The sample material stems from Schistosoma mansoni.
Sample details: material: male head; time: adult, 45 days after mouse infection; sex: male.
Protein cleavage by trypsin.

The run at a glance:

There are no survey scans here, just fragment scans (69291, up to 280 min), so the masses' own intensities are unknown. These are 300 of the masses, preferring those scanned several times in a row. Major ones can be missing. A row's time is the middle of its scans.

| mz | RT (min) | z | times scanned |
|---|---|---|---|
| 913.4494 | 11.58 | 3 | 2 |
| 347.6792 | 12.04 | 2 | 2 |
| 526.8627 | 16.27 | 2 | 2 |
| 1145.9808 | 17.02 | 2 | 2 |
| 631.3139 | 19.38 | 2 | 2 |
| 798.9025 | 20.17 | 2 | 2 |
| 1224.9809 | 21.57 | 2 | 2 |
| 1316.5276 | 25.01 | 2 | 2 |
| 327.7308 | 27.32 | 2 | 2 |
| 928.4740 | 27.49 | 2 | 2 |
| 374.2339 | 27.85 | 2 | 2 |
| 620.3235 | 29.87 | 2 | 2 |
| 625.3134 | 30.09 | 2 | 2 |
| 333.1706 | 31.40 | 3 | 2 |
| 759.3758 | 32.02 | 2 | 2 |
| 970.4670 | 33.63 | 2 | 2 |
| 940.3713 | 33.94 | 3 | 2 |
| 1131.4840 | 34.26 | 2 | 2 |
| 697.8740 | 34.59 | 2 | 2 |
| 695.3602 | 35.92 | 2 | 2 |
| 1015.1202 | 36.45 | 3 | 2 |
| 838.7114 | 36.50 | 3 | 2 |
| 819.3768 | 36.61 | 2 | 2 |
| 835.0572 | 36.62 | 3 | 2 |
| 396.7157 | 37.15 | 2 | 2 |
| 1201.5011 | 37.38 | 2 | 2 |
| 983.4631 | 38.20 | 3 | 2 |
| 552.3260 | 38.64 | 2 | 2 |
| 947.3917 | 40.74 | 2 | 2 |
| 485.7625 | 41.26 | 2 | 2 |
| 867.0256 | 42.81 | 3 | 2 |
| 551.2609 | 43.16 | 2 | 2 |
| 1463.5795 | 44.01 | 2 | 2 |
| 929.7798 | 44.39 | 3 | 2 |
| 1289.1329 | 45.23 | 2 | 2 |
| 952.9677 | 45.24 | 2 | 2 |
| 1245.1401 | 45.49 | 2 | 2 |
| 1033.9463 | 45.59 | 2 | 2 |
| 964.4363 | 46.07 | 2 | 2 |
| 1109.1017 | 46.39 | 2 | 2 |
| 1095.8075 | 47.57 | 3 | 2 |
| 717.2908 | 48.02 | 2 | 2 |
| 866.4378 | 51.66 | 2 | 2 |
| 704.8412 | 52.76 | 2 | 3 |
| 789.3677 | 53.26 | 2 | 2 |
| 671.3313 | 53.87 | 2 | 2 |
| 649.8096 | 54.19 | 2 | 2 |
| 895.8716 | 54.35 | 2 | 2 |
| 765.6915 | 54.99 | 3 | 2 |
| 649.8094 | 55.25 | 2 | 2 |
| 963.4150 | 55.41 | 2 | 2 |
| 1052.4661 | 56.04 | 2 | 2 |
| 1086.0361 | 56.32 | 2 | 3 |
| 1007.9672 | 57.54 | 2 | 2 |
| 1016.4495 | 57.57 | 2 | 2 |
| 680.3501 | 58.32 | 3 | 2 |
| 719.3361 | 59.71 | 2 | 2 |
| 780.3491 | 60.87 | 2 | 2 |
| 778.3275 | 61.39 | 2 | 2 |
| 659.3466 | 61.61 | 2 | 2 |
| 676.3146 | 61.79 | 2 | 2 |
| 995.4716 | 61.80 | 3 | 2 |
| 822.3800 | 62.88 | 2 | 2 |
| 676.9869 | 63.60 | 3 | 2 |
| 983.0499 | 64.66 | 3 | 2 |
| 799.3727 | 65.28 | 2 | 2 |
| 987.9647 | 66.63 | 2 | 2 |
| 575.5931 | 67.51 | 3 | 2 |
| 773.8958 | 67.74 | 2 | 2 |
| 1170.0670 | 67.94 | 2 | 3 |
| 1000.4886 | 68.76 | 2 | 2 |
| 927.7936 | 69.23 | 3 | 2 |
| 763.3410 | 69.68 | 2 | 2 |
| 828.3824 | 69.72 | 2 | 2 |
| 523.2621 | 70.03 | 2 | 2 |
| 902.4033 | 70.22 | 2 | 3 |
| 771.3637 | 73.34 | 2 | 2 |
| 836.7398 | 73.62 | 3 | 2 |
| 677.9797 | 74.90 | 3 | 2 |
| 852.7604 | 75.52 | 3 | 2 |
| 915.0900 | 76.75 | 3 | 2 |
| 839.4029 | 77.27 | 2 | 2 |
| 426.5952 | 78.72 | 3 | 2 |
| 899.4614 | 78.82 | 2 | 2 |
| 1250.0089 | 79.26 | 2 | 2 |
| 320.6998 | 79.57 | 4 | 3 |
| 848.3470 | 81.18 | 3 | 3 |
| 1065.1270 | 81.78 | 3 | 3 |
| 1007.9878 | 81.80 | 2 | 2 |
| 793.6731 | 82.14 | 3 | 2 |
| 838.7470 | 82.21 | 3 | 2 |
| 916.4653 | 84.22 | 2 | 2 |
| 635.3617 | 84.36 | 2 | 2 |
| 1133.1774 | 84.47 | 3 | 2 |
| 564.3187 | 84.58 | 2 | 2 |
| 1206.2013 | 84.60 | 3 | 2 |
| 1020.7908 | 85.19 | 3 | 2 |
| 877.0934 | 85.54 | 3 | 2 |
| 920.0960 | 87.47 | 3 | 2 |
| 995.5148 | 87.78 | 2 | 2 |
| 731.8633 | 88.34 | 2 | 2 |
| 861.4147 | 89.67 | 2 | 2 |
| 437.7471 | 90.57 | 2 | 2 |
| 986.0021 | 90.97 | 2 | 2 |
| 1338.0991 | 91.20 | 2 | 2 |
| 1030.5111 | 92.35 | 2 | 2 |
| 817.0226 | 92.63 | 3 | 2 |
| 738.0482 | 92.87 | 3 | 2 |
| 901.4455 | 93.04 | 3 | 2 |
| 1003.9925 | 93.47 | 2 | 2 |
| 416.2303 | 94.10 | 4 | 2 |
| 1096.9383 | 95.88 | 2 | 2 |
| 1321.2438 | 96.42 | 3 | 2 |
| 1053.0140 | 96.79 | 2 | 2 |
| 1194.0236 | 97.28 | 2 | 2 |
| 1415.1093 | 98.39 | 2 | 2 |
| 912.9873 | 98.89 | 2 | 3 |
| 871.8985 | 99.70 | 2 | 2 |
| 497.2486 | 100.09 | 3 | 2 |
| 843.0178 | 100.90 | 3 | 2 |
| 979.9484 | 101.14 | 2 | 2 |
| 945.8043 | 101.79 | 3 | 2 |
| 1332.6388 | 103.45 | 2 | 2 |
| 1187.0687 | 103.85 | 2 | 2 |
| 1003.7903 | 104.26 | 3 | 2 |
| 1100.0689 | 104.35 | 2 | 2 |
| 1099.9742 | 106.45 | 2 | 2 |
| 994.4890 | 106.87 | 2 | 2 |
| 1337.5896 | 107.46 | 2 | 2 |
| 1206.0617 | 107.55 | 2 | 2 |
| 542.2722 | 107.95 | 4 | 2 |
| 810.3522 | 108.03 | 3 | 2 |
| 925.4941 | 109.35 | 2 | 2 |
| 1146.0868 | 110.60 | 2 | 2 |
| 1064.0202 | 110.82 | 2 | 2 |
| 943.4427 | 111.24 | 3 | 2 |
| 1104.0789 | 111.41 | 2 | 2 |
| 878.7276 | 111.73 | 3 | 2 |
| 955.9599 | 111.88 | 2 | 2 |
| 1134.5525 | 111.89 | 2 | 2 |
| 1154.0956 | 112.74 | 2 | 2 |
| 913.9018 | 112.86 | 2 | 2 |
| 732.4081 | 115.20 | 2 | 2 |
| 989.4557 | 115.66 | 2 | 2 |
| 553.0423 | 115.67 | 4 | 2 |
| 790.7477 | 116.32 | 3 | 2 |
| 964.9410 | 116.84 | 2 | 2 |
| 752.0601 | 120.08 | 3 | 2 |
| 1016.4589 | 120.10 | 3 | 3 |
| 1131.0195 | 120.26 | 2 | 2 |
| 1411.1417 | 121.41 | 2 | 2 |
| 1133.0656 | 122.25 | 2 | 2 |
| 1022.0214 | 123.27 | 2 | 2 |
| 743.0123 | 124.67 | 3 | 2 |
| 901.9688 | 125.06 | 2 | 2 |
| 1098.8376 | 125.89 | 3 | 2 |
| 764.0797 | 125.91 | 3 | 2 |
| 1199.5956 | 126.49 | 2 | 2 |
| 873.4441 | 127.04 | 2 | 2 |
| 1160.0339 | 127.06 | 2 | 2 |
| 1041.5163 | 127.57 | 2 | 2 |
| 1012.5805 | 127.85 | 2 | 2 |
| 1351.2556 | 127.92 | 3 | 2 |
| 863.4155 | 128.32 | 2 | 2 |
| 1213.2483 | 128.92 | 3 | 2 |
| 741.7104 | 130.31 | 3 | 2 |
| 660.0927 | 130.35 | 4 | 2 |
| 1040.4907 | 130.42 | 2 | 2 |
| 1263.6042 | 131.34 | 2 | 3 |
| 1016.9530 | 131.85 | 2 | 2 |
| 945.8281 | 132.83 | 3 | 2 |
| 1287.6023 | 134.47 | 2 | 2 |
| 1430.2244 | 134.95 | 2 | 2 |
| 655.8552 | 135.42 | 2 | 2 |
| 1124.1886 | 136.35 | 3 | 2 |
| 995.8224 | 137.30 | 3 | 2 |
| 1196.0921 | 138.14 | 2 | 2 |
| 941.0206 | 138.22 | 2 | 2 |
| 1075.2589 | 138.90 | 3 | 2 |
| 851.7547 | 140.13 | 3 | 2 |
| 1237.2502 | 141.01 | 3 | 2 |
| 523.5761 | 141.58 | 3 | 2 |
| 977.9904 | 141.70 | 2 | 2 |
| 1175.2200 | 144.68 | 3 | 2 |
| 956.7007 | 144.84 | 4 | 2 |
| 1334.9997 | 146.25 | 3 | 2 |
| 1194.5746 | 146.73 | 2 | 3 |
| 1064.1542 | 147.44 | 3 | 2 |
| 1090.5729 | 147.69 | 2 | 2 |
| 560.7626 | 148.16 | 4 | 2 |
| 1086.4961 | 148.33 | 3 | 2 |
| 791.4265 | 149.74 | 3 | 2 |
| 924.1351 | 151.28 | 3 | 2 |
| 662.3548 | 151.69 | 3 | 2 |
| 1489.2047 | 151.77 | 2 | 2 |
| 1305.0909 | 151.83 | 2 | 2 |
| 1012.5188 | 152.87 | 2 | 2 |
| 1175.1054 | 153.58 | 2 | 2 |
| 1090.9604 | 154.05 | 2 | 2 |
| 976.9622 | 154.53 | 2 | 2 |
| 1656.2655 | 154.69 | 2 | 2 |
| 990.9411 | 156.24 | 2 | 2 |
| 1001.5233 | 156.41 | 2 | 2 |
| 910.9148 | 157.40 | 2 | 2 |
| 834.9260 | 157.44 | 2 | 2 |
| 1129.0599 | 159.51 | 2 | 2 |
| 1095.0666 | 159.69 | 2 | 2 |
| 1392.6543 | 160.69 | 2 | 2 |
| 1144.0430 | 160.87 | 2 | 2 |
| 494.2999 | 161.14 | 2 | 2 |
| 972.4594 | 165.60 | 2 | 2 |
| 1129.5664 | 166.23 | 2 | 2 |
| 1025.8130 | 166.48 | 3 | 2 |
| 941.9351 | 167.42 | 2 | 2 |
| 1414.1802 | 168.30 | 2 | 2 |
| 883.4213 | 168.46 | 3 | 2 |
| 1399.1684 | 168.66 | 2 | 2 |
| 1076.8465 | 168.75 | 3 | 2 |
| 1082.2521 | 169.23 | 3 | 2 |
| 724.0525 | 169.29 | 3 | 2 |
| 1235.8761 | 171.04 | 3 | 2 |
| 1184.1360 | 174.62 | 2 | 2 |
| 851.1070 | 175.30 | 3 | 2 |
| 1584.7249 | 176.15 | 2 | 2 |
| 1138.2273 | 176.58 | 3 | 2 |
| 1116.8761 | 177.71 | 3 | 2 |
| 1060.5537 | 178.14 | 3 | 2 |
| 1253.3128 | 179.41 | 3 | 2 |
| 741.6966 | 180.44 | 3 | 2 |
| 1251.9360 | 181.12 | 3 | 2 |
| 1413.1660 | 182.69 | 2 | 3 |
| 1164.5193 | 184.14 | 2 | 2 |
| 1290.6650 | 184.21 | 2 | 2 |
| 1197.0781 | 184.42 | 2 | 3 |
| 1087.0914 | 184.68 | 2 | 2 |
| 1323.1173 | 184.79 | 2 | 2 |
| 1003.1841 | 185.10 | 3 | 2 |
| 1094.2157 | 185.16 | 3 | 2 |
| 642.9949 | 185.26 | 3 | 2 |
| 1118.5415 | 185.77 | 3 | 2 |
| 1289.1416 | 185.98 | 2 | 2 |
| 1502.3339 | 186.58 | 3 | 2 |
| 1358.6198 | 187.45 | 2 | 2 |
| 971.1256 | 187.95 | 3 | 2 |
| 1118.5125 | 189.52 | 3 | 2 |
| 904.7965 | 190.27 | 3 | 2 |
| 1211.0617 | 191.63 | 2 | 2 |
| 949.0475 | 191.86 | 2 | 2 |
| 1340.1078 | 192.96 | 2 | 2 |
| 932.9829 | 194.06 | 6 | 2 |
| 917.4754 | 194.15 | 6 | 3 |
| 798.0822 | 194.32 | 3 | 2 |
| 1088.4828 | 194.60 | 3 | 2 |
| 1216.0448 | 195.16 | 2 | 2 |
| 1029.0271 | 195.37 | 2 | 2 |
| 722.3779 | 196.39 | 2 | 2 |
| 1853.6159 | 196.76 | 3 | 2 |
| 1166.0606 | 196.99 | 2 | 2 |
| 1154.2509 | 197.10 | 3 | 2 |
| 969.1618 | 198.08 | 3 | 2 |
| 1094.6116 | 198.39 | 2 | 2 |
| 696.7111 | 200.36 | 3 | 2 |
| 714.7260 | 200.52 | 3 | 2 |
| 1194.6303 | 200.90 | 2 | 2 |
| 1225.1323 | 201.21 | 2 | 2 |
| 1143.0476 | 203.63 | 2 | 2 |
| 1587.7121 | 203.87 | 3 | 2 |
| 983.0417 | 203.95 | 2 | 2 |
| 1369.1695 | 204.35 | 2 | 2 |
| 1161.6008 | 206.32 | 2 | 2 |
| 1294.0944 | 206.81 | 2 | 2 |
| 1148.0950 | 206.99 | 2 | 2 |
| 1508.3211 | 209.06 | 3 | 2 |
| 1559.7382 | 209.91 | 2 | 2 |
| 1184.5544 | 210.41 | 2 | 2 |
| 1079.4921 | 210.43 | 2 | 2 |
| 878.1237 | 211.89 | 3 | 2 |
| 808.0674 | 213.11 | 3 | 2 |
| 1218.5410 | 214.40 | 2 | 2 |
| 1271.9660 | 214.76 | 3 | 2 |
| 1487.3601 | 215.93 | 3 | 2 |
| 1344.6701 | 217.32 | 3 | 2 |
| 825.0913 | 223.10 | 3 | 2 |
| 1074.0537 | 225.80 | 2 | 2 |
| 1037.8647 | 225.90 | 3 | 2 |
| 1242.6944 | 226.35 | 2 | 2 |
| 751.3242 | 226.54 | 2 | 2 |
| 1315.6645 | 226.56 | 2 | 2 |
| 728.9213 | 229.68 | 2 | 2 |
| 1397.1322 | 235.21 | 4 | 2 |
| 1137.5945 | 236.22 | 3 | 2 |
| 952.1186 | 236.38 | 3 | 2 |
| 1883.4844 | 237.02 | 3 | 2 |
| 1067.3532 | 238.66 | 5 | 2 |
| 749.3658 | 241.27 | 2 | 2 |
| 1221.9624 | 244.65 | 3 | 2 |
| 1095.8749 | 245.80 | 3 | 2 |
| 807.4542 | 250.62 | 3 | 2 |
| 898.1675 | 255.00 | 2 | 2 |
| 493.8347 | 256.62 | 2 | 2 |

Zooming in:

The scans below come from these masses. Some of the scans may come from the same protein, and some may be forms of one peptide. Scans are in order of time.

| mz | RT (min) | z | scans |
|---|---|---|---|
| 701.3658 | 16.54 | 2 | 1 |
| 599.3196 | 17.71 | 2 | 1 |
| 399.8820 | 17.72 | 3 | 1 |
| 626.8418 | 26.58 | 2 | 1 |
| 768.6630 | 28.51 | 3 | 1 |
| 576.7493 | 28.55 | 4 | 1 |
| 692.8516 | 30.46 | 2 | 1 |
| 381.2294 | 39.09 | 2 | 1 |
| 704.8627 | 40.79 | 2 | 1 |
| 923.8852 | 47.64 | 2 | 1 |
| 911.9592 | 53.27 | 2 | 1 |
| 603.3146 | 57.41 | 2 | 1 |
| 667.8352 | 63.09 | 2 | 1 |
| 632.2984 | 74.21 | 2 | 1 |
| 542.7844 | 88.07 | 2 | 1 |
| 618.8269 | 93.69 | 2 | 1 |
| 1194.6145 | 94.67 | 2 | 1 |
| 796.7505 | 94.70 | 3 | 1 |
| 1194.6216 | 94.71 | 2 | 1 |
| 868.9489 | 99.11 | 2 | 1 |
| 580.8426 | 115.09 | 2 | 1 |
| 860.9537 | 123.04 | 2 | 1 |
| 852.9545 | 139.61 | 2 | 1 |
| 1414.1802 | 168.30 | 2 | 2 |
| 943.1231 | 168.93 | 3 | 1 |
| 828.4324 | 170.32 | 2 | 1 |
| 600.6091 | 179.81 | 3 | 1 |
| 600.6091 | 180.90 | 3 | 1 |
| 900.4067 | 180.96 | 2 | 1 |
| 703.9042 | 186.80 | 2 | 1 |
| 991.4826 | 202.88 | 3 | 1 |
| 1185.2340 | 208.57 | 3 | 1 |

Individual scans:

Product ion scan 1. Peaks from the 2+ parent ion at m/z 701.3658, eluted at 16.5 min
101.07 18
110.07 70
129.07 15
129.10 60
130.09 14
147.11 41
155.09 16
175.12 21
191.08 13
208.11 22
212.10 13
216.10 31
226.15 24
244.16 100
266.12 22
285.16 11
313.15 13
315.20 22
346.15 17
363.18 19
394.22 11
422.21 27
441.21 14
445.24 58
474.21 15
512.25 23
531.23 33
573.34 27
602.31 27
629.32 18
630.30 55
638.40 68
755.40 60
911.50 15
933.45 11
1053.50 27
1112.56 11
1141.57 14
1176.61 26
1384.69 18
Rank 1: QPHQGVPNTQAPK - almost certain, 99%
From: Rna-binding ras-gap sh3 binding protein related (A0A3Q0KDZ3)
Ions assigned: a1 = 101.07, imm. H = 110.07, y1-H2O = 129.10, y1-NH3 = 130.09, y1 = 147.11, b2-H2O = 208.11, internal-PN = 212.10, internal-NT = 216.10, y2-H2O = 226.15, y2 = 244.16, internal-HQ = 266.12, internal-QGV = 285.16, internal-PNT = 313.15, y3 = 315.20, b3-NH3 = 346.15, b3 = 363.18, internal-HQGV = 422.21, internal-PNTQ = 441.21, b4-NH3 = 474.21, internal-PNTQA = 512.25, b5-NH3 = 531.23, b6-H2O = 629.32, b6-NH3 = 630.30, y7 = 755.40, y9 = 911.50, y11 = 1176.61

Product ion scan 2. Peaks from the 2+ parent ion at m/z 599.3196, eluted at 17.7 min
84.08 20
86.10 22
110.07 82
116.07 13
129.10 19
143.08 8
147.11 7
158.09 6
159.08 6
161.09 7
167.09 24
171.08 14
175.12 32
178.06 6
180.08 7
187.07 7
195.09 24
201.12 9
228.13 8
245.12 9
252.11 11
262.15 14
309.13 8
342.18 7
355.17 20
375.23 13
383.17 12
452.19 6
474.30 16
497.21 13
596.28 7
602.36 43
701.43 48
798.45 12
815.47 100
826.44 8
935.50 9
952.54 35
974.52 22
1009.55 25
Rank 1: STGHNVQVISR - almost certain, 99%
From: Sugar nucleotide epimerase related (A0A3Q0KDE7)
Ions assigned: imm. L/I = 86.10, imm. H = 110.07, y1-NH3 = 158.09, internal-TG = 159.08, a2 = 161.09, internal-GH-CO = 167.09, b2-H2O = 171.08, y1 = 175.12, internal-GH = 195.09, internal-IS = 201.12, internal-VQ = 228.13, y2-NH3 = 245.12, internal-HN = 252.11, y2 = 262.15, internal-GHN = 309.13, internal-NVQ = 342.18, a4 = 355.17, y3 = 375.23, b4 = 383.17, y4 = 474.30, b5 = 497.21, b6 = 596.28, y5 = 602.36, y6 = 701.43, y7-NH3 = 798.45, y7 = 815.47, y8-NH3 = 935.50, y8 = 952.54, y9 = 1009.55

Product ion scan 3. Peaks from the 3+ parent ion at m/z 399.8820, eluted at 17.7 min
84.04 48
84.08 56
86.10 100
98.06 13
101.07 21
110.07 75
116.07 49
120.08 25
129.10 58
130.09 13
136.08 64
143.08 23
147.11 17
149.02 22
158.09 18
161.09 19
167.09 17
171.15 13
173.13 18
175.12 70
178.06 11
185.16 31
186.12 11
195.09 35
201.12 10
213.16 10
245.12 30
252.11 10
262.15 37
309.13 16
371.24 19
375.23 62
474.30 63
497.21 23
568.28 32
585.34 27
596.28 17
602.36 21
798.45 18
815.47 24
The same neutral mass as scan 2, in a different charge state and at about the same time. The peaks in common include that scan's b5, b6, y1, y2, y3, y4, y5 and y7.
Rank 1: STGHNVQVISR - almost certain, 99%
From: Sugar nucleotide epimerase related (A0A3Q0KDE7)
Ions assigned: imm. Q-NH3 = 84.04, imm. L/I = 86.10, imm. Q = 101.07, imm. H = 110.07, y1-NH3 = 158.09, a2 = 161.09, internal-GH-CO = 167.09, internal-IS-CO = 173.13, y1 = 175.12, internal-VI-CO = 185.16, internal-GH = 195.09, internal-IS = 201.12, internal-VI = 213.16, y2-NH3 = 245.12, internal-HN = 252.11, y2 = 262.15, internal-GHN = 309.13, y3 = 375.23, y4 = 474.30, b5 = 497.21, a6 = 568.28, y5-NH3 = 585.34, b6 = 596.28, y5 = 602.36, y7-NH3 = 798.45, y7 = 815.47

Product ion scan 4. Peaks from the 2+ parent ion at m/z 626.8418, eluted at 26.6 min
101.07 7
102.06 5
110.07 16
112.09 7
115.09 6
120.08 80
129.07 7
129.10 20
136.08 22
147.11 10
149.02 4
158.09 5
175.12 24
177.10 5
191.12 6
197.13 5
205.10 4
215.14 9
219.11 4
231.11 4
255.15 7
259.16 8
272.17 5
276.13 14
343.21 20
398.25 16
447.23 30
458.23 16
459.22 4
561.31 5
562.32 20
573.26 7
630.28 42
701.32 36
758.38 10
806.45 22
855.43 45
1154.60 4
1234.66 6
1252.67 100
Rank 1: AGLRPPVDGSQR - highly likely, 90%
From: Rna-binding ras-gap sh3 binding protein related (A0A3Q0KDZ3)
Ions assigned: a2 = 101.07, imm. R-NH3 = 112.09, b2 = 129.07, y1-NH3 = 158.09, y1 = 175.12, b4 = 398.25, y4 = 447.23, y7 = 758.38, b8 = 806.45, y8 = 855.43, prec = 1252.67

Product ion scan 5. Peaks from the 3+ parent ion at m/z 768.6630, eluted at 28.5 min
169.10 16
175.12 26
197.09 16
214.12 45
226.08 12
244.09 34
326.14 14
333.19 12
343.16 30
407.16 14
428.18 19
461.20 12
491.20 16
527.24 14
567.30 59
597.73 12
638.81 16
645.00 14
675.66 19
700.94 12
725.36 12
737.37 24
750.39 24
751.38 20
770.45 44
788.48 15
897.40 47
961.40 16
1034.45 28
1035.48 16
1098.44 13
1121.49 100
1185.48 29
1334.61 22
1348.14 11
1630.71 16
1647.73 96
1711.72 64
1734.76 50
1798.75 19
Rank 1: VNEYSPSENVSHC[+57.0215]SM[+15.9949]PHSAR - almost certain, 99%
From: Rna-binding ras-gap sh3 binding protein related (A0A3Q0KDZ3)
Ions assigned: y1 = 175.12, b2-NH3 = 197.09, b2 = 214.12, b3-NH3 = 326.14, y3 = 333.19, b3 = 343.16, internal-PSEN = 428.18, internal-PSENV = 527.24, y5 = 567.30, y7-CH4SO = 737.37, y8-CH4SO = 897.40, y8 = 961.40, y9-CH4SO = 1034.45, y10-CH4SO = 1121.49, y10 = 1185.48, y12-CH4SO = 1334.61, y15-CH4SO = 1647.73, y15 = 1711.72, y16-CH4SO = 1734.76, y16 = 1798.75

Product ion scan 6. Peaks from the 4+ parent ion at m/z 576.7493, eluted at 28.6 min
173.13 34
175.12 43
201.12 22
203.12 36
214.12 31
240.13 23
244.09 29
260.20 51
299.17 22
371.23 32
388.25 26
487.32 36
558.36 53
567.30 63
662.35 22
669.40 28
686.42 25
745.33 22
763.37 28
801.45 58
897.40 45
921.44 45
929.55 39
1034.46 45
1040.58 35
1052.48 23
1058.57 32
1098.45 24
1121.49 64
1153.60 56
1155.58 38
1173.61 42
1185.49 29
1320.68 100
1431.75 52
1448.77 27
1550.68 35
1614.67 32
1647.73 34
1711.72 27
Same neutral mass as scan 5, in a different charge state and at about the same time. Recurring here: scan 5's b2, y1, y5, y10 and y15.
Rank 1: VNEYSPSENVSHC[+57.0215]SM[+15.9949]PHSAR - highly likely, 90%
From: Rna-binding ras-gap sh3 binding protein related (A0A3Q0KDZ3)
Ions assigned: y1 = 175.12, b2 = 214.12, y5 = 567.30, y8-CH4SO = 897.40, y9-CH4SO = 1034.46, y9 = 1098.45, y10-CH4SO = 1121.49, y10 = 1185.49, y14-CH4SO = 1550.68, y14 = 1614.67, y15-CH4SO = 1647.73, y15 = 1711.72

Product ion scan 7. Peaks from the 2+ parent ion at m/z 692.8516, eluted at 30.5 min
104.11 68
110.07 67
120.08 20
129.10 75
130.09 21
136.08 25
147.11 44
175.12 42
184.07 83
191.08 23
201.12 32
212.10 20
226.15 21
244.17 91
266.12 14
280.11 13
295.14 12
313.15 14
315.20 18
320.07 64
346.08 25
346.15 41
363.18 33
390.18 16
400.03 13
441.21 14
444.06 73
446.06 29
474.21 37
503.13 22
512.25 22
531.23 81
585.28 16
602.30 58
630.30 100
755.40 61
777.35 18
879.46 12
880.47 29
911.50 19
Relative to scan 1, this peptide measures about 17.03 Da lighter. Shared peaks include scan 1's y1, y2, y3, y7 and y9. Moved by the same mass: scan 1's b3 to 346.15.
Rank 1: [-17.0265]-QPHQGVPNTQAPK - almost certain, 99%
From: Rna-binding ras-gap sh3 binding protein related (A0A3Q0KDZ3)
Ions assigned: imm. H = 110.07, y1-H2O = 129.10, y1-NH3 = 130.09, y1 = 147.11, b2-H2O = 191.08, internal-PN = 212.10, y2-H2O = 226.15, y2 = 244.17, internal-HQ = 266.12, internal-PNT-H2O = 295.14, internal-PNT = 313.15, y3 = 315.20, b3 = 346.15, internal-PHQ = 363.18, internal-PNTQ = 441.21, b4 = 474.21, internal-PNTQA = 512.25, b5 = 531.23, a6 = 602.30, b6 = 630.30, y7 = 755.40, y9 = 911.50

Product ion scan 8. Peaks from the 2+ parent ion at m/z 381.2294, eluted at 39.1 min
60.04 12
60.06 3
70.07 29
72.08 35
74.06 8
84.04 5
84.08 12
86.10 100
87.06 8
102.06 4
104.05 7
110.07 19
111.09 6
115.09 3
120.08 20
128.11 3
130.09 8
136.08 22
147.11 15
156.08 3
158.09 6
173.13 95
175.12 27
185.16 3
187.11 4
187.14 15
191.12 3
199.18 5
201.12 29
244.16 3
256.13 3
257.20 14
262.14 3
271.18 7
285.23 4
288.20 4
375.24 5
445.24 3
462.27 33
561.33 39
Rank 1: SLVSSLR - highly likely, 95%
From: Sugar nucleotide epimerase related (A0A3Q0KDE7)
Ions assigned: a1 = 60.04, imm. V = 72.08, imm. L/I = 86.10, y1-NH3 = 158.09, a2 = 173.13, y1 = 175.12, internal-VS = 187.11, b2 = 201.12, y2-NH3 = 271.18, y2 = 288.20, y3 = 375.24, y4-NH3 = 445.24, y4 = 462.27, y5 = 561.33

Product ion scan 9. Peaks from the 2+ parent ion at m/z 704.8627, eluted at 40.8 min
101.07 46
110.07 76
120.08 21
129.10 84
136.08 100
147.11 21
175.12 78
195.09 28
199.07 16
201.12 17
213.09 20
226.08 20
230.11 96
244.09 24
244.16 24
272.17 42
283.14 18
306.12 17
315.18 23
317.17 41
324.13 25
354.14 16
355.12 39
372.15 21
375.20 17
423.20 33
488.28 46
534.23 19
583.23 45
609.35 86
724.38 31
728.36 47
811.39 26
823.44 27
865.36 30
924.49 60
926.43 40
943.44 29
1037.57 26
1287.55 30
Rank 1: QDQLTVDHTVPR - almost certain, 99%
From: Rna-binding ras-gap sh3 binding protein related (A0A3Q0KDZ3)
Ions assigned: a1 = 101.07, imm. H = 110.07, y1 = 175.12, b2-H2O = 226.08, b2 = 244.09, y2 = 272.17, b3-H2O = 354.14, b3-NH3 = 355.12, b3 = 372.15, y5 = 609.35, y6 = 724.38, y7 = 823.44, y8 = 924.49, y9 = 1037.57

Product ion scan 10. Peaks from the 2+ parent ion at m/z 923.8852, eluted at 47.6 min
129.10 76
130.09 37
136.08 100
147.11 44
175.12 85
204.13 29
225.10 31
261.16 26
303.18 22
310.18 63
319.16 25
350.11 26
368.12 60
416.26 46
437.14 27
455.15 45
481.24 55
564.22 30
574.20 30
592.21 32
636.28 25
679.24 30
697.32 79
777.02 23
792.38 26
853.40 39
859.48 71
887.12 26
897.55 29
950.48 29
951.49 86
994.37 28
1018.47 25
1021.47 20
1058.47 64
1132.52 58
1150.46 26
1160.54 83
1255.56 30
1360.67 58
Rank 1: DDHSHSWEGVSEGNYK - almost certain, 99%
From: Rna-binding ras-gap sh3 binding protein related (A0A3Q0KDZ3)
Ions assigned: y1-H2O = 129.10, y1-NH3 = 130.09, imm. Y = 136.08, y1 = 147.11, internal-HS = 225.10, y2 = 310.18, b3-H2O = 350.11, b3 = 368.12, b4-H2O = 437.14, b4 = 455.15, y4 = 481.24, a5 = 564.22, b5-H2O = 574.20, b5 = 592.21, b6 = 679.24, y6 = 697.32, y8 = 853.40, b8 = 994.37, b10 = 1150.46, y11 = 1255.56

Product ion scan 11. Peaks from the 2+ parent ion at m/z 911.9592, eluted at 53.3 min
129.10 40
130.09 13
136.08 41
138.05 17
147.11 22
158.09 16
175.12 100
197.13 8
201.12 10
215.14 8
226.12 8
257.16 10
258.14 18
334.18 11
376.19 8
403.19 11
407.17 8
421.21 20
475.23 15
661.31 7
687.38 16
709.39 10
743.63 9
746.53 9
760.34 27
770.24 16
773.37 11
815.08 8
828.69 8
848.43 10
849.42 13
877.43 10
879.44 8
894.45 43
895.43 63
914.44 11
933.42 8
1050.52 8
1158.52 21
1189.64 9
Rank 1: DAHTVHGTNPQYLLEK - highly likely, 85%
From: Pre-mRNA-splicing factor 38 (G4VNB2)
Ions assigned: y1-H2O = 129.10, y1-NH3 = 130.09, imm. Y = 136.08, y1 = 147.11, y2-H2O = 258.14, b4-H2O = 407.17, b6 = 661.31, b9 = 933.42, b11 = 1158.52

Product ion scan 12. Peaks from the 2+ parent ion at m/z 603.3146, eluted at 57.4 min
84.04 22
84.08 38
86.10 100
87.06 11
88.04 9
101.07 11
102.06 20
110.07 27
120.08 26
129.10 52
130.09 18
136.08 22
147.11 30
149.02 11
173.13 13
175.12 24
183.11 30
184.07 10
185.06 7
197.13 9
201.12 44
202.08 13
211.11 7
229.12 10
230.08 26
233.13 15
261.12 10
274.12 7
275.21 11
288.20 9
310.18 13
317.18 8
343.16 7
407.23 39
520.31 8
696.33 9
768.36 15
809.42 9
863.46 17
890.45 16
Rank 1: NDLSWDSIKK - highly likely, 90%
From: Sugar nucleotide epimerase related (A0A3Q0KDE7)
Ions assigned: imm. K-NH3 = 84.08, imm. L/I = 86.10, a1 = 87.06, imm. D = 88.04, y1-H2O = 129.10, y1-NH3 = 130.09, y1 = 147.11, a2 = 202.08, b2 = 230.08, y2 = 275.21, b3 = 343.16, y7 = 863.46

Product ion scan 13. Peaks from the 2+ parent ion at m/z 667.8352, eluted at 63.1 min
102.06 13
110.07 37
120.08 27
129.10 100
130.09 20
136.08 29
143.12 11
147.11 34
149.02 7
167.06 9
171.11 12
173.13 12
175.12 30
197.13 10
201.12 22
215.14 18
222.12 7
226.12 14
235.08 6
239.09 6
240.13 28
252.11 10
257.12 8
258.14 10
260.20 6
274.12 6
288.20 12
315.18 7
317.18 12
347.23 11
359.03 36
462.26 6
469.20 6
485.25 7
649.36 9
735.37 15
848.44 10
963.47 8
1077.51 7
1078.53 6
Rank 1: EKNDLSWDSIK - almost certain, 99%
From: Sugar nucleotide epimerase related (A0A3Q0KDE7)
Ions assigned: a1 = 102.06, y1-H2O = 129.10, y1-NH3 = 130.09, y1 = 147.11, b2-H2O = 240.13, b2 = 258.14, y2 = 260.20, y3 = 347.23, y4 = 462.26, b4-H2O = 469.20, y6 = 735.37, y7 = 848.44, y8 = 963.47, y9 = 1077.51

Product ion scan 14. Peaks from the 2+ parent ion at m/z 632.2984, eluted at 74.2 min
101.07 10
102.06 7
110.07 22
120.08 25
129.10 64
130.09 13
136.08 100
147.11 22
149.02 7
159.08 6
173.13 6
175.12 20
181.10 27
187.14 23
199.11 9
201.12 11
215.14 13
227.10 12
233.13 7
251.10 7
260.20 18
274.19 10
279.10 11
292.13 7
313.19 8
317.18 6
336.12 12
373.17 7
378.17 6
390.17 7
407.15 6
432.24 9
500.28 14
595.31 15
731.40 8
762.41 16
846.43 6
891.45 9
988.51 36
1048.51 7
Rank 1: YQDYVYGDLK - almost certain, 99%
From: Rna-binding ras-gap sh3 binding protein related (A0A3Q0KDZ3)
Ions assigned: imm. Q = 101.07, y1-H2O = 129.10, y1-NH3 = 130.09, imm. Y = 136.08, y1 = 147.11, y2 = 260.20, b2 = 292.13, internal-YGD = 336.12, internal-DYV = 378.17, b3 = 407.15, y4 = 432.24, y5 = 595.31

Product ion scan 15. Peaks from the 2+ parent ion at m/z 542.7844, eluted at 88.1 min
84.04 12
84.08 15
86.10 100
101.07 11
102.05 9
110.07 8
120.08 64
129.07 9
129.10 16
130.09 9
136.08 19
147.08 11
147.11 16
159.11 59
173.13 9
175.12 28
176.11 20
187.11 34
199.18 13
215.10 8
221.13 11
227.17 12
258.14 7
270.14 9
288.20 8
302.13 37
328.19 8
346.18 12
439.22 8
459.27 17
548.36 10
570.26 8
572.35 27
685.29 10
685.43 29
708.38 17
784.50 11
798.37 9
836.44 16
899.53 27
Rank 1: FTQC[+57.0215]FILR - almost certain, 99%
From: Rna-binding ras-gap sh3 binding protein related (A0A3Q0KDZ3)
Ions assigned: imm. Q-NH3 = 84.04, imm. L/I = 86.10, imm. Q = 101.07, imm. F = 120.08, y1 = 175.12, a2 = 221.13, y2 = 288.20, y5-NH3²⁺ = 346.18, y4 = 548.36, y5 = 708.38, y6 = 836.44
Another precursor seems to contribute: SVDVILIGNR/2 at m/z 543.32, with b2 = 187.11, b3 = 302.13, y4 = 459.27, y5 = 572.35, y6 = 685.43, y7 = 784.50, y8 = 899.53

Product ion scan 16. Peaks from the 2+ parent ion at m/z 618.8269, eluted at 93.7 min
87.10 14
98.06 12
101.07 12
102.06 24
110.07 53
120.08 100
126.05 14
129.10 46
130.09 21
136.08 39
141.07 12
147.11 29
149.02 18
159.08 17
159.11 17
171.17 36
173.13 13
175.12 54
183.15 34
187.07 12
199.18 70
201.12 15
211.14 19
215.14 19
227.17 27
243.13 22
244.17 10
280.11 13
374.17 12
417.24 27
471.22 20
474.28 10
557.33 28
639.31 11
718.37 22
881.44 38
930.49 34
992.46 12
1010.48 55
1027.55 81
Rank 1: IIEYVSDLER - almost certain, 99%
From: Sugar nucleotide epimerase related (A0A3Q0KDE7)
Ions assigned: imm. E = 102.06, imm. Y = 136.08, y1 = 175.12, a2 = 199.18, b2 = 227.17, y3 = 417.24, y6 = 718.37, y7 = 881.44, y8-H2O = 992.46, y8 = 1010.48

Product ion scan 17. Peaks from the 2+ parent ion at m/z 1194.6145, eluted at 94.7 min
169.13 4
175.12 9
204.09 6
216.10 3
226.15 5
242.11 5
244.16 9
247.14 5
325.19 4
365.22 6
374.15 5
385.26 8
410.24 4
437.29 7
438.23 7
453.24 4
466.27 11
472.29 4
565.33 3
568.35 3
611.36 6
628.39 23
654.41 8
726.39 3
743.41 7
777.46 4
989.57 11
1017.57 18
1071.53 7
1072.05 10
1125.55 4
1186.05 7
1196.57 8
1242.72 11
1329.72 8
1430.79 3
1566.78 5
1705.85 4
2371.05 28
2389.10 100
Rank 1: VFPSGPVNC[+57.0215]TSPKPVQQVTFAK - highly likely, 90%
From: Sugar nucleotide epimerase related (A0A3Q0KDE7)
Ions assigned: b2 = 247.14, y3 = 365.22, y4 = 466.27, y5 = 565.33, y9 = 1017.57, y11 = 1242.72, y13 = 1430.79

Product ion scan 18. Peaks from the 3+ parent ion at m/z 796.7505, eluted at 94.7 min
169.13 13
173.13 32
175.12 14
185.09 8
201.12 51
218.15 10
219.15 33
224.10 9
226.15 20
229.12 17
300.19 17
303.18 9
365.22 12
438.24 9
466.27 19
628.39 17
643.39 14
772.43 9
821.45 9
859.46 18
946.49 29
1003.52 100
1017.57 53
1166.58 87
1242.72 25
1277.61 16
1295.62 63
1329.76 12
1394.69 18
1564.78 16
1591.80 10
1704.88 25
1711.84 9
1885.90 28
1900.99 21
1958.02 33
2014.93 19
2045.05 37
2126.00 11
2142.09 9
The same neutral mass as scan 17, in a different charge state and at about the same time. The peaks in common include that scan's y3, y4, y9 and y11.
Rank 1: VFPSGPVNC[+57.0215]TSPKPVQQVTFAK - almost certain, 99%
From: Sugar nucleotide epimerase related (A0A3Q0KDE7)
Ions assigned: internal-PS = 185.09, y2-NH3 = 201.12, y2 = 218.15, a2 = 219.15, internal-PK = 226.15, y3 = 365.22, internal-PSGPV = 438.24, y4 = 466.27, y7 = 821.45, b19-H2O²⁺ = 1003.52, y9 = 1017.57, y11 = 1242.72, y12 = 1329.76, y15 = 1704.88, y17 = 1900.99, y18 = 1958.02, y19 = 2045.05, y20 = 2142.09

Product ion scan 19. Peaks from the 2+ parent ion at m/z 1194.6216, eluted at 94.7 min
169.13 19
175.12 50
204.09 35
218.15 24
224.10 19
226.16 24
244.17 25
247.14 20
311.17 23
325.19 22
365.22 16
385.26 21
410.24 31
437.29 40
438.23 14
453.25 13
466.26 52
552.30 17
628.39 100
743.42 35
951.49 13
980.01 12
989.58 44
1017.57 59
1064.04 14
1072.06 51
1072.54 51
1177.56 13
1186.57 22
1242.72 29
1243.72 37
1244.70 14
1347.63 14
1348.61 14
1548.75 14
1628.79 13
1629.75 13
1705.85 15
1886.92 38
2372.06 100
The same neutral mass as scan 18, at another charge and at about the same time. Recurring here: that scan's y2, y3, y4, y9 and y11.
Rank 1: VFPSGPVNC[+57.0215]TSPKPVQQVTFAK - highly likely, 90%
From: Sugar nucleotide epimerase related (A0A3Q0KDE7)
Ions assigned: y2 = 218.15, b2 = 247.14, y3 = 365.22, y4 = 466.26, y9 = 1017.57, y11 = 1242.72, y11 13C = 1243.72

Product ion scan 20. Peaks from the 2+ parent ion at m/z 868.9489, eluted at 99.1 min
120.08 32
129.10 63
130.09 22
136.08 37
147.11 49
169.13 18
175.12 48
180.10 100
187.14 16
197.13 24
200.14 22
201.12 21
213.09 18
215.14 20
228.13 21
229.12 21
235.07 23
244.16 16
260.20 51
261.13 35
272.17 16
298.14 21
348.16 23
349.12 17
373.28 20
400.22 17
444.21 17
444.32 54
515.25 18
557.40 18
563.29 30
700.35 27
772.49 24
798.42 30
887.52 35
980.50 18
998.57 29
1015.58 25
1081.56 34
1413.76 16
Rank 1: IM[+15.9949]SM[+15.9949]NLQDSQIAILK - almost certain, 99%
From: Rna-binding ras-gap sh3 binding protein related (A0A3Q0KDZ3)
Ions assigned: y1-H2O = 129.10, y1-NH3 = 130.09, y1 = 147.11, b2-CH4SO = 197.13, y2 = 260.20, b2 = 261.13, b3 = 348.16, internal-SM[+15.9949]N = 349.12, y3 = 373.28, internal-LQDS = 444.21, y4 = 444.32, y5 = 557.40, y7 = 772.49, y8 = 887.52, y9-NH3 = 998.57, y9 = 1015.58

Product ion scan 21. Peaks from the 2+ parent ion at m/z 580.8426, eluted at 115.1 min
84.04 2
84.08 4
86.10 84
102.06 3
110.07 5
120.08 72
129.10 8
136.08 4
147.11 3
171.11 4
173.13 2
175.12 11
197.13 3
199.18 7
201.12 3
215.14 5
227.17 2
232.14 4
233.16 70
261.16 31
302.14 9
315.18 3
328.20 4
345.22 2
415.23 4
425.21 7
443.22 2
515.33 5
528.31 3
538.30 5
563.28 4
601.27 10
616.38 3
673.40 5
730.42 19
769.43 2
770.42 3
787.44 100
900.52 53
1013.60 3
Rank 1: FLIGGGTGLIGR - almost certain, 99%
From: Sugar nucleotide epimerase related (A0A3Q0KDE7)
Ions assigned: imm. L/I = 86.10, imm. F = 120.08, internal-IG = 171.11, y1 = 175.12, internal-LI-CO = 199.18, internal-LI = 227.17, y2 = 232.14, a2 = 233.16, b2 = 261.16, y3-NH3 = 328.20, y3 = 345.22, y5 = 515.33, y6 = 616.38, y7 = 673.40, y8 = 730.42, y9-H2O = 769.43, y9-NH3 = 770.42, y9 = 787.44, y10 = 900.52

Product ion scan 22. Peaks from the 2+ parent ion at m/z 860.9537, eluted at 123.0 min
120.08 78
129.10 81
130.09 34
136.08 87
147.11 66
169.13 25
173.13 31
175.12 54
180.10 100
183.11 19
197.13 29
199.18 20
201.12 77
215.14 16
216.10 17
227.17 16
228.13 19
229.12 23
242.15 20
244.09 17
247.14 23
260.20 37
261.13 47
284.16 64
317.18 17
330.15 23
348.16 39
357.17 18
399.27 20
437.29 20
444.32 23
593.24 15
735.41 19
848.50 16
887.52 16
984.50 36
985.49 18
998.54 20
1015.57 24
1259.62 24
Against scan 20, the neutral mass is about 15.99 Da lighter. Recurring here: scan 20's b2, b3, y1, y2, y4, y8 and y9.
Rank 1: IM[+15.9949]SMNLQDSQIAILK - almost certain, 99%
From: Rna-binding ras-gap sh3 binding protein related (A0A3Q0KDZ3)
Ions assigned: y1-H2O = 129.10, y1-NH3 = 130.09, y1 = 147.11, b2-CH4SO = 197.13, y2 = 260.20, b2 = 261.13, b3-CH4SO = 284.16, b3-H2O = 330.15, b3 = 348.16, internal-LQD = 357.17, y4 = 444.32, b5 = 593.24, y8 = 887.52, y9-NH3 = 998.54, y9 = 1015.57

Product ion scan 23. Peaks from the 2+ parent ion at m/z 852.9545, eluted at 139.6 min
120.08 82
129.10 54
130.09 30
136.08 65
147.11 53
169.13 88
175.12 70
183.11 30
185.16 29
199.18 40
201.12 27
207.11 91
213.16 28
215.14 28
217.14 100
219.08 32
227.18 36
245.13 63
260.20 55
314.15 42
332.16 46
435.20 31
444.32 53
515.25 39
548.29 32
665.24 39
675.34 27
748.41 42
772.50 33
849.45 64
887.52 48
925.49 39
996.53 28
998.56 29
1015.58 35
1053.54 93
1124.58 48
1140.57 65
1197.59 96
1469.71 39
Relative to scan 22, the neutral mass is about 16.00 Da lighter. Shared peaks include scan 22's y1, y2, y4, y8 and y9. Moved by the same mass: scan 22's b2 to 245.13, b3 to 332.16.
Rank 1: IMSMNLQDSQIAILK - almost certain, 99%
From: Rna-binding ras-gap sh3 binding protein related (A0A3Q0KDZ3)
Ions assigned: y1-H2O = 129.10, y1-NH3 = 130.09, y1 = 147.11, a2 = 217.14, b2 = 245.13, y2 = 260.20, b3-H2O = 314.15, b3 = 332.16, y4 = 444.32, y7 = 772.50, y8 = 887.52, y9-NH3 = 998.56, y9 = 1015.58

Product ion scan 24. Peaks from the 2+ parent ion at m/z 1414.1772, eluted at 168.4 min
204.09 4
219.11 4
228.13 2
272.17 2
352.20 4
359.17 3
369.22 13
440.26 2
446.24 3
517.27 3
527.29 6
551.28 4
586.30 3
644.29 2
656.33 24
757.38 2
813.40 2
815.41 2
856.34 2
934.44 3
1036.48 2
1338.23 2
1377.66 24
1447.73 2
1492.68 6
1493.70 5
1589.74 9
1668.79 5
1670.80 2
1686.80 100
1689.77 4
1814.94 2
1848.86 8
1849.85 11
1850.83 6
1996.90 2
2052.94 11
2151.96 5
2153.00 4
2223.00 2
Rank 1: AFINASAVGFYPPDLQTTYDESAPPR - almost certain, 99%
From: Sugar nucleotide epimerase related (A0A3Q0KDE7)
Ions assigned: b2 = 219.11, internal-IN = 228.13, y2 = 272.17, y3-NH3 = 352.20, y3 = 369.22, y4 = 440.26, b4 = 446.24, b5 = 517.27, y5 = 527.29, internal-PPDLQ = 551.28, b6-H2O = 586.30, y6 = 656.33, b8-NH3 = 757.38, y8 = 934.44, y12 = 1377.66, y13 = 1492.68, y14 = 1589.74, y15-H2O = 1668.79, y15 = 1686.80, y16 = 1849.85, y17 = 1996.90, y19 = 2153.00

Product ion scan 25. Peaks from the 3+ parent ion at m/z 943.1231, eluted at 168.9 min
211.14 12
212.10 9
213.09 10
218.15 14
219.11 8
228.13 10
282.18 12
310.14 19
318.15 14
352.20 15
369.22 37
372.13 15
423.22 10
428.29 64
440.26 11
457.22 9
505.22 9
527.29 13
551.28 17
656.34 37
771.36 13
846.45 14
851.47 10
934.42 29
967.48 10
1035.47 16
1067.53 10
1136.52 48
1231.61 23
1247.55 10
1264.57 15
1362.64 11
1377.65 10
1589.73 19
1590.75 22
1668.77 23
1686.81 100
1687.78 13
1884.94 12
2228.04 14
Same neutral mass as scan 24, at another charge. The peaks in common include that scan's y3, y4, y5, y6, y8, y12, y14 and y15.
Rank 1: AFINASAVGFYPPDLQTTYDESAPPR - almost certain, 99%
From: Sugar nucleotide epimerase related (A0A3Q0KDE7)
Ions assigned: internal-PD = 213.09, b2 = 219.11, internal-IN = 228.13, internal-PPD = 310.14, y3-NH3 = 352.20, y3 = 369.22, internal-PPDL = 423.22, y4 = 440.26, y5 = 527.29, internal-PPDLQ = 551.28, y6 = 656.34, y7 = 771.36, y8 = 934.42, y9 = 1035.47, y10 = 1136.52, y11-NH3 = 1247.55, y11 = 1264.57, y12 = 1377.65, y14 = 1589.73, y15-H2O = 1668.77, y15 = 1686.81

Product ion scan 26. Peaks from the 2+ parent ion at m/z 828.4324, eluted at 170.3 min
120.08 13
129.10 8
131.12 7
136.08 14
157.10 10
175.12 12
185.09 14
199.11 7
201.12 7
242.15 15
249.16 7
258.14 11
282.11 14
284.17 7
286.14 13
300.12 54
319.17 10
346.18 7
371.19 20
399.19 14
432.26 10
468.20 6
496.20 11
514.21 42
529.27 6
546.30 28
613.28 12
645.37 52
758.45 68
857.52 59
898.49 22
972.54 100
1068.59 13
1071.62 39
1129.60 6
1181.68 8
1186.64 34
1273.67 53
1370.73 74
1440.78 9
Rank 1: N[+0.9840]GLPSDVDVIVNLSGR - highly likely, 95%
From: Sugar nucleotide epimerase related (A0A3Q0KDE7)
Ions assigned: internal-PS-CO = 157.10, y1 = 175.12, internal-PS = 185.09, internal-LS = 201.12, a3 = 258.14, internal-PSD-H2O = 282.11, b3 = 286.14, internal-PSD = 300.12, y3 = 319.17, internal-PSDV = 399.19, y4 = 432.26, internal-PSDVD = 514.21, y5-NH3 = 529.27, y5 = 546.30, internal-PSDVDV = 613.28, y6 = 645.37, y7 = 758.45, y8 = 857.52, y9 = 972.54, y10 = 1071.62, y11 = 1186.64, y12 = 1273.67, y13 = 1370.73

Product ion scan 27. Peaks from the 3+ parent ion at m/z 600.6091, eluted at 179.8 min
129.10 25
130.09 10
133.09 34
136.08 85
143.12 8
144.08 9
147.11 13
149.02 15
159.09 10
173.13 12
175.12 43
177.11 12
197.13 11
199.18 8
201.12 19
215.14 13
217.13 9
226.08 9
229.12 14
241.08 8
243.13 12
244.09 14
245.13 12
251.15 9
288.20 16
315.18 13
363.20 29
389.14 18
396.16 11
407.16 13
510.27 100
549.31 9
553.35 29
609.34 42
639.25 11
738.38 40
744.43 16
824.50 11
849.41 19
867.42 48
Rank 1: ENYYSYIEEVFTSR - almost certain, 99%
From: Sugar nucleotide epimerase related (A0A3Q0KDE7)
Ions assigned: imm. Y = 136.08, y1 = 175.12, internal-EV-CO = 201.12, internal-IE-CO = 215.14, b2-H2O = 226.08, internal-EV = 229.12, internal-IE = 243.13, b2 = 244.09, y2-NH3 = 245.13, y3 = 363.20, b3-H2O = 389.14, b3 = 407.16, y4 = 510.27, y5 = 609.34, b5-H2O = 639.25, y6 = 738.38, y7-H2O = 849.41, y7 = 867.42

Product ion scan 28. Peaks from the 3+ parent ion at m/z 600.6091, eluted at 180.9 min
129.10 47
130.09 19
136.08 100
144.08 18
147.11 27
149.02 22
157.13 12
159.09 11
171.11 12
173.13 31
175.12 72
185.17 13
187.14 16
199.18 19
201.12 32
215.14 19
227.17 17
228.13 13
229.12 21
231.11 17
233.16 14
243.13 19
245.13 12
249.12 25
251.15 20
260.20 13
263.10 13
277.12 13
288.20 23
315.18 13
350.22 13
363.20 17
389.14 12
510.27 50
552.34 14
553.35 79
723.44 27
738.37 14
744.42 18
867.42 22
The same precursor as scan 27. The peaks in common include scan 27's y1, y3, y4, y6 and y7.
Rank 1: ENYYSYIEEVFTSR - highly likely, 90%
From: Sugar nucleotide epimerase related (A0A3Q0KDE7)
Ions assigned: imm. Y = 136.08, y1 = 175.12, y2-NH3 = 245.13, y3 = 363.20, b3-H2O = 389.14, y4 = 510.27, y6 = 738.37, y7 = 867.42

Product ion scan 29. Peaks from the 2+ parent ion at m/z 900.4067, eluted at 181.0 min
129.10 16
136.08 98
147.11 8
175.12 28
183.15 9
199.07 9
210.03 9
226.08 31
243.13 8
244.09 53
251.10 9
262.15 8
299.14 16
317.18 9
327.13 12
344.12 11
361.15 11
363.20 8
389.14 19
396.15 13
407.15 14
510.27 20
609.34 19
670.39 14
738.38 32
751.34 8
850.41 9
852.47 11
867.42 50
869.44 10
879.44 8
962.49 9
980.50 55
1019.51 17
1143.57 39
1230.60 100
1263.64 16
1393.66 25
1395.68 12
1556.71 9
The same neutral mass as scan 27, in a different charge state. Recurring here: scan 27's b2, b3, y1, y3, y4, y5, y6 and y7.
Rank 1: ENYYSYIEEVFTSR - almost certain, 99%
From: Sugar nucleotide epimerase related (A0A3Q0KDE7)
Ions assigned: imm. Y = 136.08, y1 = 175.12, b2-H2O = 226.08, internal-IE = 243.13, b2 = 244.09, internal-YS = 251.10, y2 = 262.15, internal-YY-CO = 299.14, internal-YY = 327.13, y3 = 363.20, b3-H2O = 389.14, b3 = 407.15, y4 = 510.27, y5 = 609.34, y6 = 738.38, y7 = 867.42, y8-H2O = 962.49, y8 = 980.50, y9 = 1143.57, y10 = 1230.60, y11 = 1393.66, y12 = 1556.71

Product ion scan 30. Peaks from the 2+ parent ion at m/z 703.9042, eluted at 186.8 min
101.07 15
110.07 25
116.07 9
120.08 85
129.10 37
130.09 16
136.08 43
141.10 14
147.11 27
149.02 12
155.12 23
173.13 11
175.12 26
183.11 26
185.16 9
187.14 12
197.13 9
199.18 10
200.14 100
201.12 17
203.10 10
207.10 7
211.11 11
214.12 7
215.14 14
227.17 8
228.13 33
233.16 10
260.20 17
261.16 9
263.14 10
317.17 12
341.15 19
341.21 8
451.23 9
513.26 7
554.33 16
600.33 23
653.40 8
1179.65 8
Rank 1: NIGEVNLLFFIK - highly likely, 90%
From: Sugar nucleotide epimerase related (A0A3Q0KDE7)
Ions assigned: imm. F = 120.08, y1-H2O = 129.10, y1-NH3 = 130.09, y1 = 147.11, internal-LL-CO = 199.18, a2 = 200.14, b2-NH3 = 211.11, internal-VN = 214.12, internal-LL = 227.17, b2 = 228.13, internal-LF-CO = 233.16, y2 = 260.20, internal-LF = 261.16, internal-NLL = 341.21, b5 = 513.26, y4 = 554.33

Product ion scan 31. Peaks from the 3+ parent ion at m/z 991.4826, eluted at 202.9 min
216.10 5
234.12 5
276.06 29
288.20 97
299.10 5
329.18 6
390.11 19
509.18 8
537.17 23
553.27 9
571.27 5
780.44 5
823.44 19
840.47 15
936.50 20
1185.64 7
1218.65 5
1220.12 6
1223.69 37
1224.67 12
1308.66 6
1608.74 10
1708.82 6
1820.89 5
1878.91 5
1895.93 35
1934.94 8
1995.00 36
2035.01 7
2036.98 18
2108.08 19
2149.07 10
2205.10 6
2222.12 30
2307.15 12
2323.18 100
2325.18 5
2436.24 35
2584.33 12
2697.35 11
Rank 1: DC[+57.0215]NFITNLVNQWEDAAQIPSRPDIR - highly likely, 90%
From: Sugar nucleotide epimerase related (A0A3Q0KDE7)
Ions assigned: internal-TN = 216.10, b2 = 276.06, y2 = 288.20, internal-ITN = 329.18, b3 = 390.11, a4 = 509.18, b4 = 537.17, internal-PSRPD = 553.27, y7-NH3 = 823.44, y7 = 840.47, y11 = 1223.69, y16-NH3 = 1878.91, y16 = 1895.93, y17 = 1995.00, y18 = 2108.08, y19-NH3 = 2205.10, y19 = 2222.12, y20 = 2323.18, y21 = 2436.24, y23 = 2697.35

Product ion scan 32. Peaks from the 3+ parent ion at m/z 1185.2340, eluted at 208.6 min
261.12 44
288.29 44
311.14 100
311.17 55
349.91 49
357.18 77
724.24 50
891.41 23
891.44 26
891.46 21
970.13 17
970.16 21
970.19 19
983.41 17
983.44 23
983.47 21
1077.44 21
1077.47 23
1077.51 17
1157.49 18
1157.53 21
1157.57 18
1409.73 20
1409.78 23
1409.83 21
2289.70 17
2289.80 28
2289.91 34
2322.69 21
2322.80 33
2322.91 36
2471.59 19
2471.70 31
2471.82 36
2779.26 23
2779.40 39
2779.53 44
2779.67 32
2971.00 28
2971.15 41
Rank 1: not identified

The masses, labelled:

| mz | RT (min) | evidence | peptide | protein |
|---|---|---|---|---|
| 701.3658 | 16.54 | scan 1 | QPHQGVPNTQAPK | Rna-binding ras-gap sh3 binding protein related (A0A3Q0KDZ3) |
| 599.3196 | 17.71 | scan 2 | STGHNVQVISR | Sugar nucleotide epimerase related (A0A3Q0KDE7) |
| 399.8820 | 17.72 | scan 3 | STGHNVQVISR | Sugar nucleotide epimerase related (A0A3Q0KDE7) |
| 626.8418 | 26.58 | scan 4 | AGLRPPVDGSQR | Rna-binding ras-gap sh3 binding protein related (A0A3Q0KDZ3) |
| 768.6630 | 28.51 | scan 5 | VNEYSPSENVSHC[+57.0215]SM[+15.9949]PHSAR | Rna-binding ras-gap sh3 binding protein related (A0A3Q0KDZ3) |
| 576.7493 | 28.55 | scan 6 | VNEYSPSENVSHC[+57.0215]SM[+15.9949]PHSAR | Rna-binding ras-gap sh3 binding protein related (A0A3Q0KDZ3) |
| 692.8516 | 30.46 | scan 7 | [-17.0265]-QPHQGVPNTQAPK | Rna-binding ras-gap sh3 binding protein related (A0A3Q0KDZ3) |
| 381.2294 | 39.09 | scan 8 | SLVSSLR | Sugar nucleotide epimerase related (A0A3Q0KDE7) |
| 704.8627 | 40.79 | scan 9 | QDQLTVDHTVPR | Rna-binding ras-gap sh3 binding protein related (A0A3Q0KDZ3) |
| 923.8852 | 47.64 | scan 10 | DDHSHSWEGVSEGNYK | Rna-binding ras-gap sh3 binding protein related (A0A3Q0KDZ3) |
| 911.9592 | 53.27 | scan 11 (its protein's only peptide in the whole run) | DAHTVHGTNPQYLLEK | Pre-mRNA-splicing factor 38 (G4VNB2) (rests on one peptide) |
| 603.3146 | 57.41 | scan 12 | NDLSWDSIKK | Sugar nucleotide epimerase related (A0A3Q0KDE7) |
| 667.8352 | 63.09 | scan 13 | EKNDLSWDSIK | Sugar nucleotide epimerase related (A0A3Q0KDE7) |
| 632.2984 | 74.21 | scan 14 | YQDYVYGDLK | Rna-binding ras-gap sh3 binding protein related (A0A3Q0KDZ3) |
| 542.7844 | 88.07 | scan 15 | FTQC[+57.0215]FILR | Rna-binding ras-gap sh3 binding protein related (A0A3Q0KDZ3) |
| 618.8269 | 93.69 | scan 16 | IIEYVSDLER | Sugar nucleotide epimerase related (A0A3Q0KDE7) |
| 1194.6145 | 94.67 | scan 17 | VFPSGPVNC[+57.0215]TSPKPVQQVTFAK | Sugar nucleotide epimerase related (A0A3Q0KDE7) |
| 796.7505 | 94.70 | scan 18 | VFPSGPVNC[+57.0215]TSPKPVQQVTFAK | Sugar nucleotide epimerase related (A0A3Q0KDE7) |
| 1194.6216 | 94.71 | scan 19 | VFPSGPVNC[+57.0215]TSPKPVQQVTFAK | Sugar nucleotide epimerase related (A0A3Q0KDE7) |
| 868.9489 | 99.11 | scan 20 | IM[+15.9949]SM[+15.9949]NLQDSQIAILK | Rna-binding ras-gap sh3 binding protein related (A0A3Q0KDZ3) |
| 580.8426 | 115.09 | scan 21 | FLIGGGTGLIGR | Sugar nucleotide epimerase related (A0A3Q0KDE7) |
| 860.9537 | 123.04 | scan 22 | IM[+15.9949]SMNLQDSQIAILK | Rna-binding ras-gap sh3 binding protein related (A0A3Q0KDZ3) |
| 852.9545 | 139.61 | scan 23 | IMSMNLQDSQIAILK | Rna-binding ras-gap sh3 binding protein related (A0A3Q0KDZ3) |
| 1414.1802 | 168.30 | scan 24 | AFINASAVGFYPPDLQTTYDESAPPR | Sugar nucleotide epimerase related (A0A3Q0KDE7) |
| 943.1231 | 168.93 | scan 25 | AFINASAVGFYPPDLQTTYDESAPPR | Sugar nucleotide epimerase related (A0A3Q0KDE7) |
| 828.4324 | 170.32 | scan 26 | N[+0.9840]GLPSDVDVIVNLSGR | Sugar nucleotide epimerase related (A0A3Q0KDE7) |
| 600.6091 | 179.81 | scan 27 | ENYYSYIEEVFTSR | Sugar nucleotide epimerase related (A0A3Q0KDE7) |
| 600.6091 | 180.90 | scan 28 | ENYYSYIEEVFTSR | Sugar nucleotide epimerase related (A0A3Q0KDE7) |
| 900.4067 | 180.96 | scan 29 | ENYYSYIEEVFTSR | Sugar nucleotide epimerase related (A0A3Q0KDE7) |
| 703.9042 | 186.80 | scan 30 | NIGEVNLLFFIK | Sugar nucleotide epimerase related (A0A3Q0KDE7) |
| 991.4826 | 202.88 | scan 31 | DC[+57.0215]NFITNLVNQWEDAAQIPSRPDIR | Sugar nucleotide epimerase related (A0A3Q0KDE7) |
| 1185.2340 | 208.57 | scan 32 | unlabelled | - |

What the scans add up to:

- Scans 1, 4, 5, 6, 7, 9, 10, 14, 15, 20, 22 and 23: 8 peptides of Rna-binding ras-gap sh3 binding protein related (A0A3Q0KDZ3). These scans cover residues 74-88, 117-124, 140-149, 162-197, 212-223, 263-275 and 295-306 of its 378 residues.
- Scans 2, 3, 8, 12, 13, 16, 17, 18, 19, 21, 24, 25, 26, 27, 28, 29, 30 and 31: 12 peptides of Sugar nucleotide epimerase related (A0A3Q0KDE7). These scans cover residues 3-32, 36-89, 107-157 and 207-238 of its 310 residues.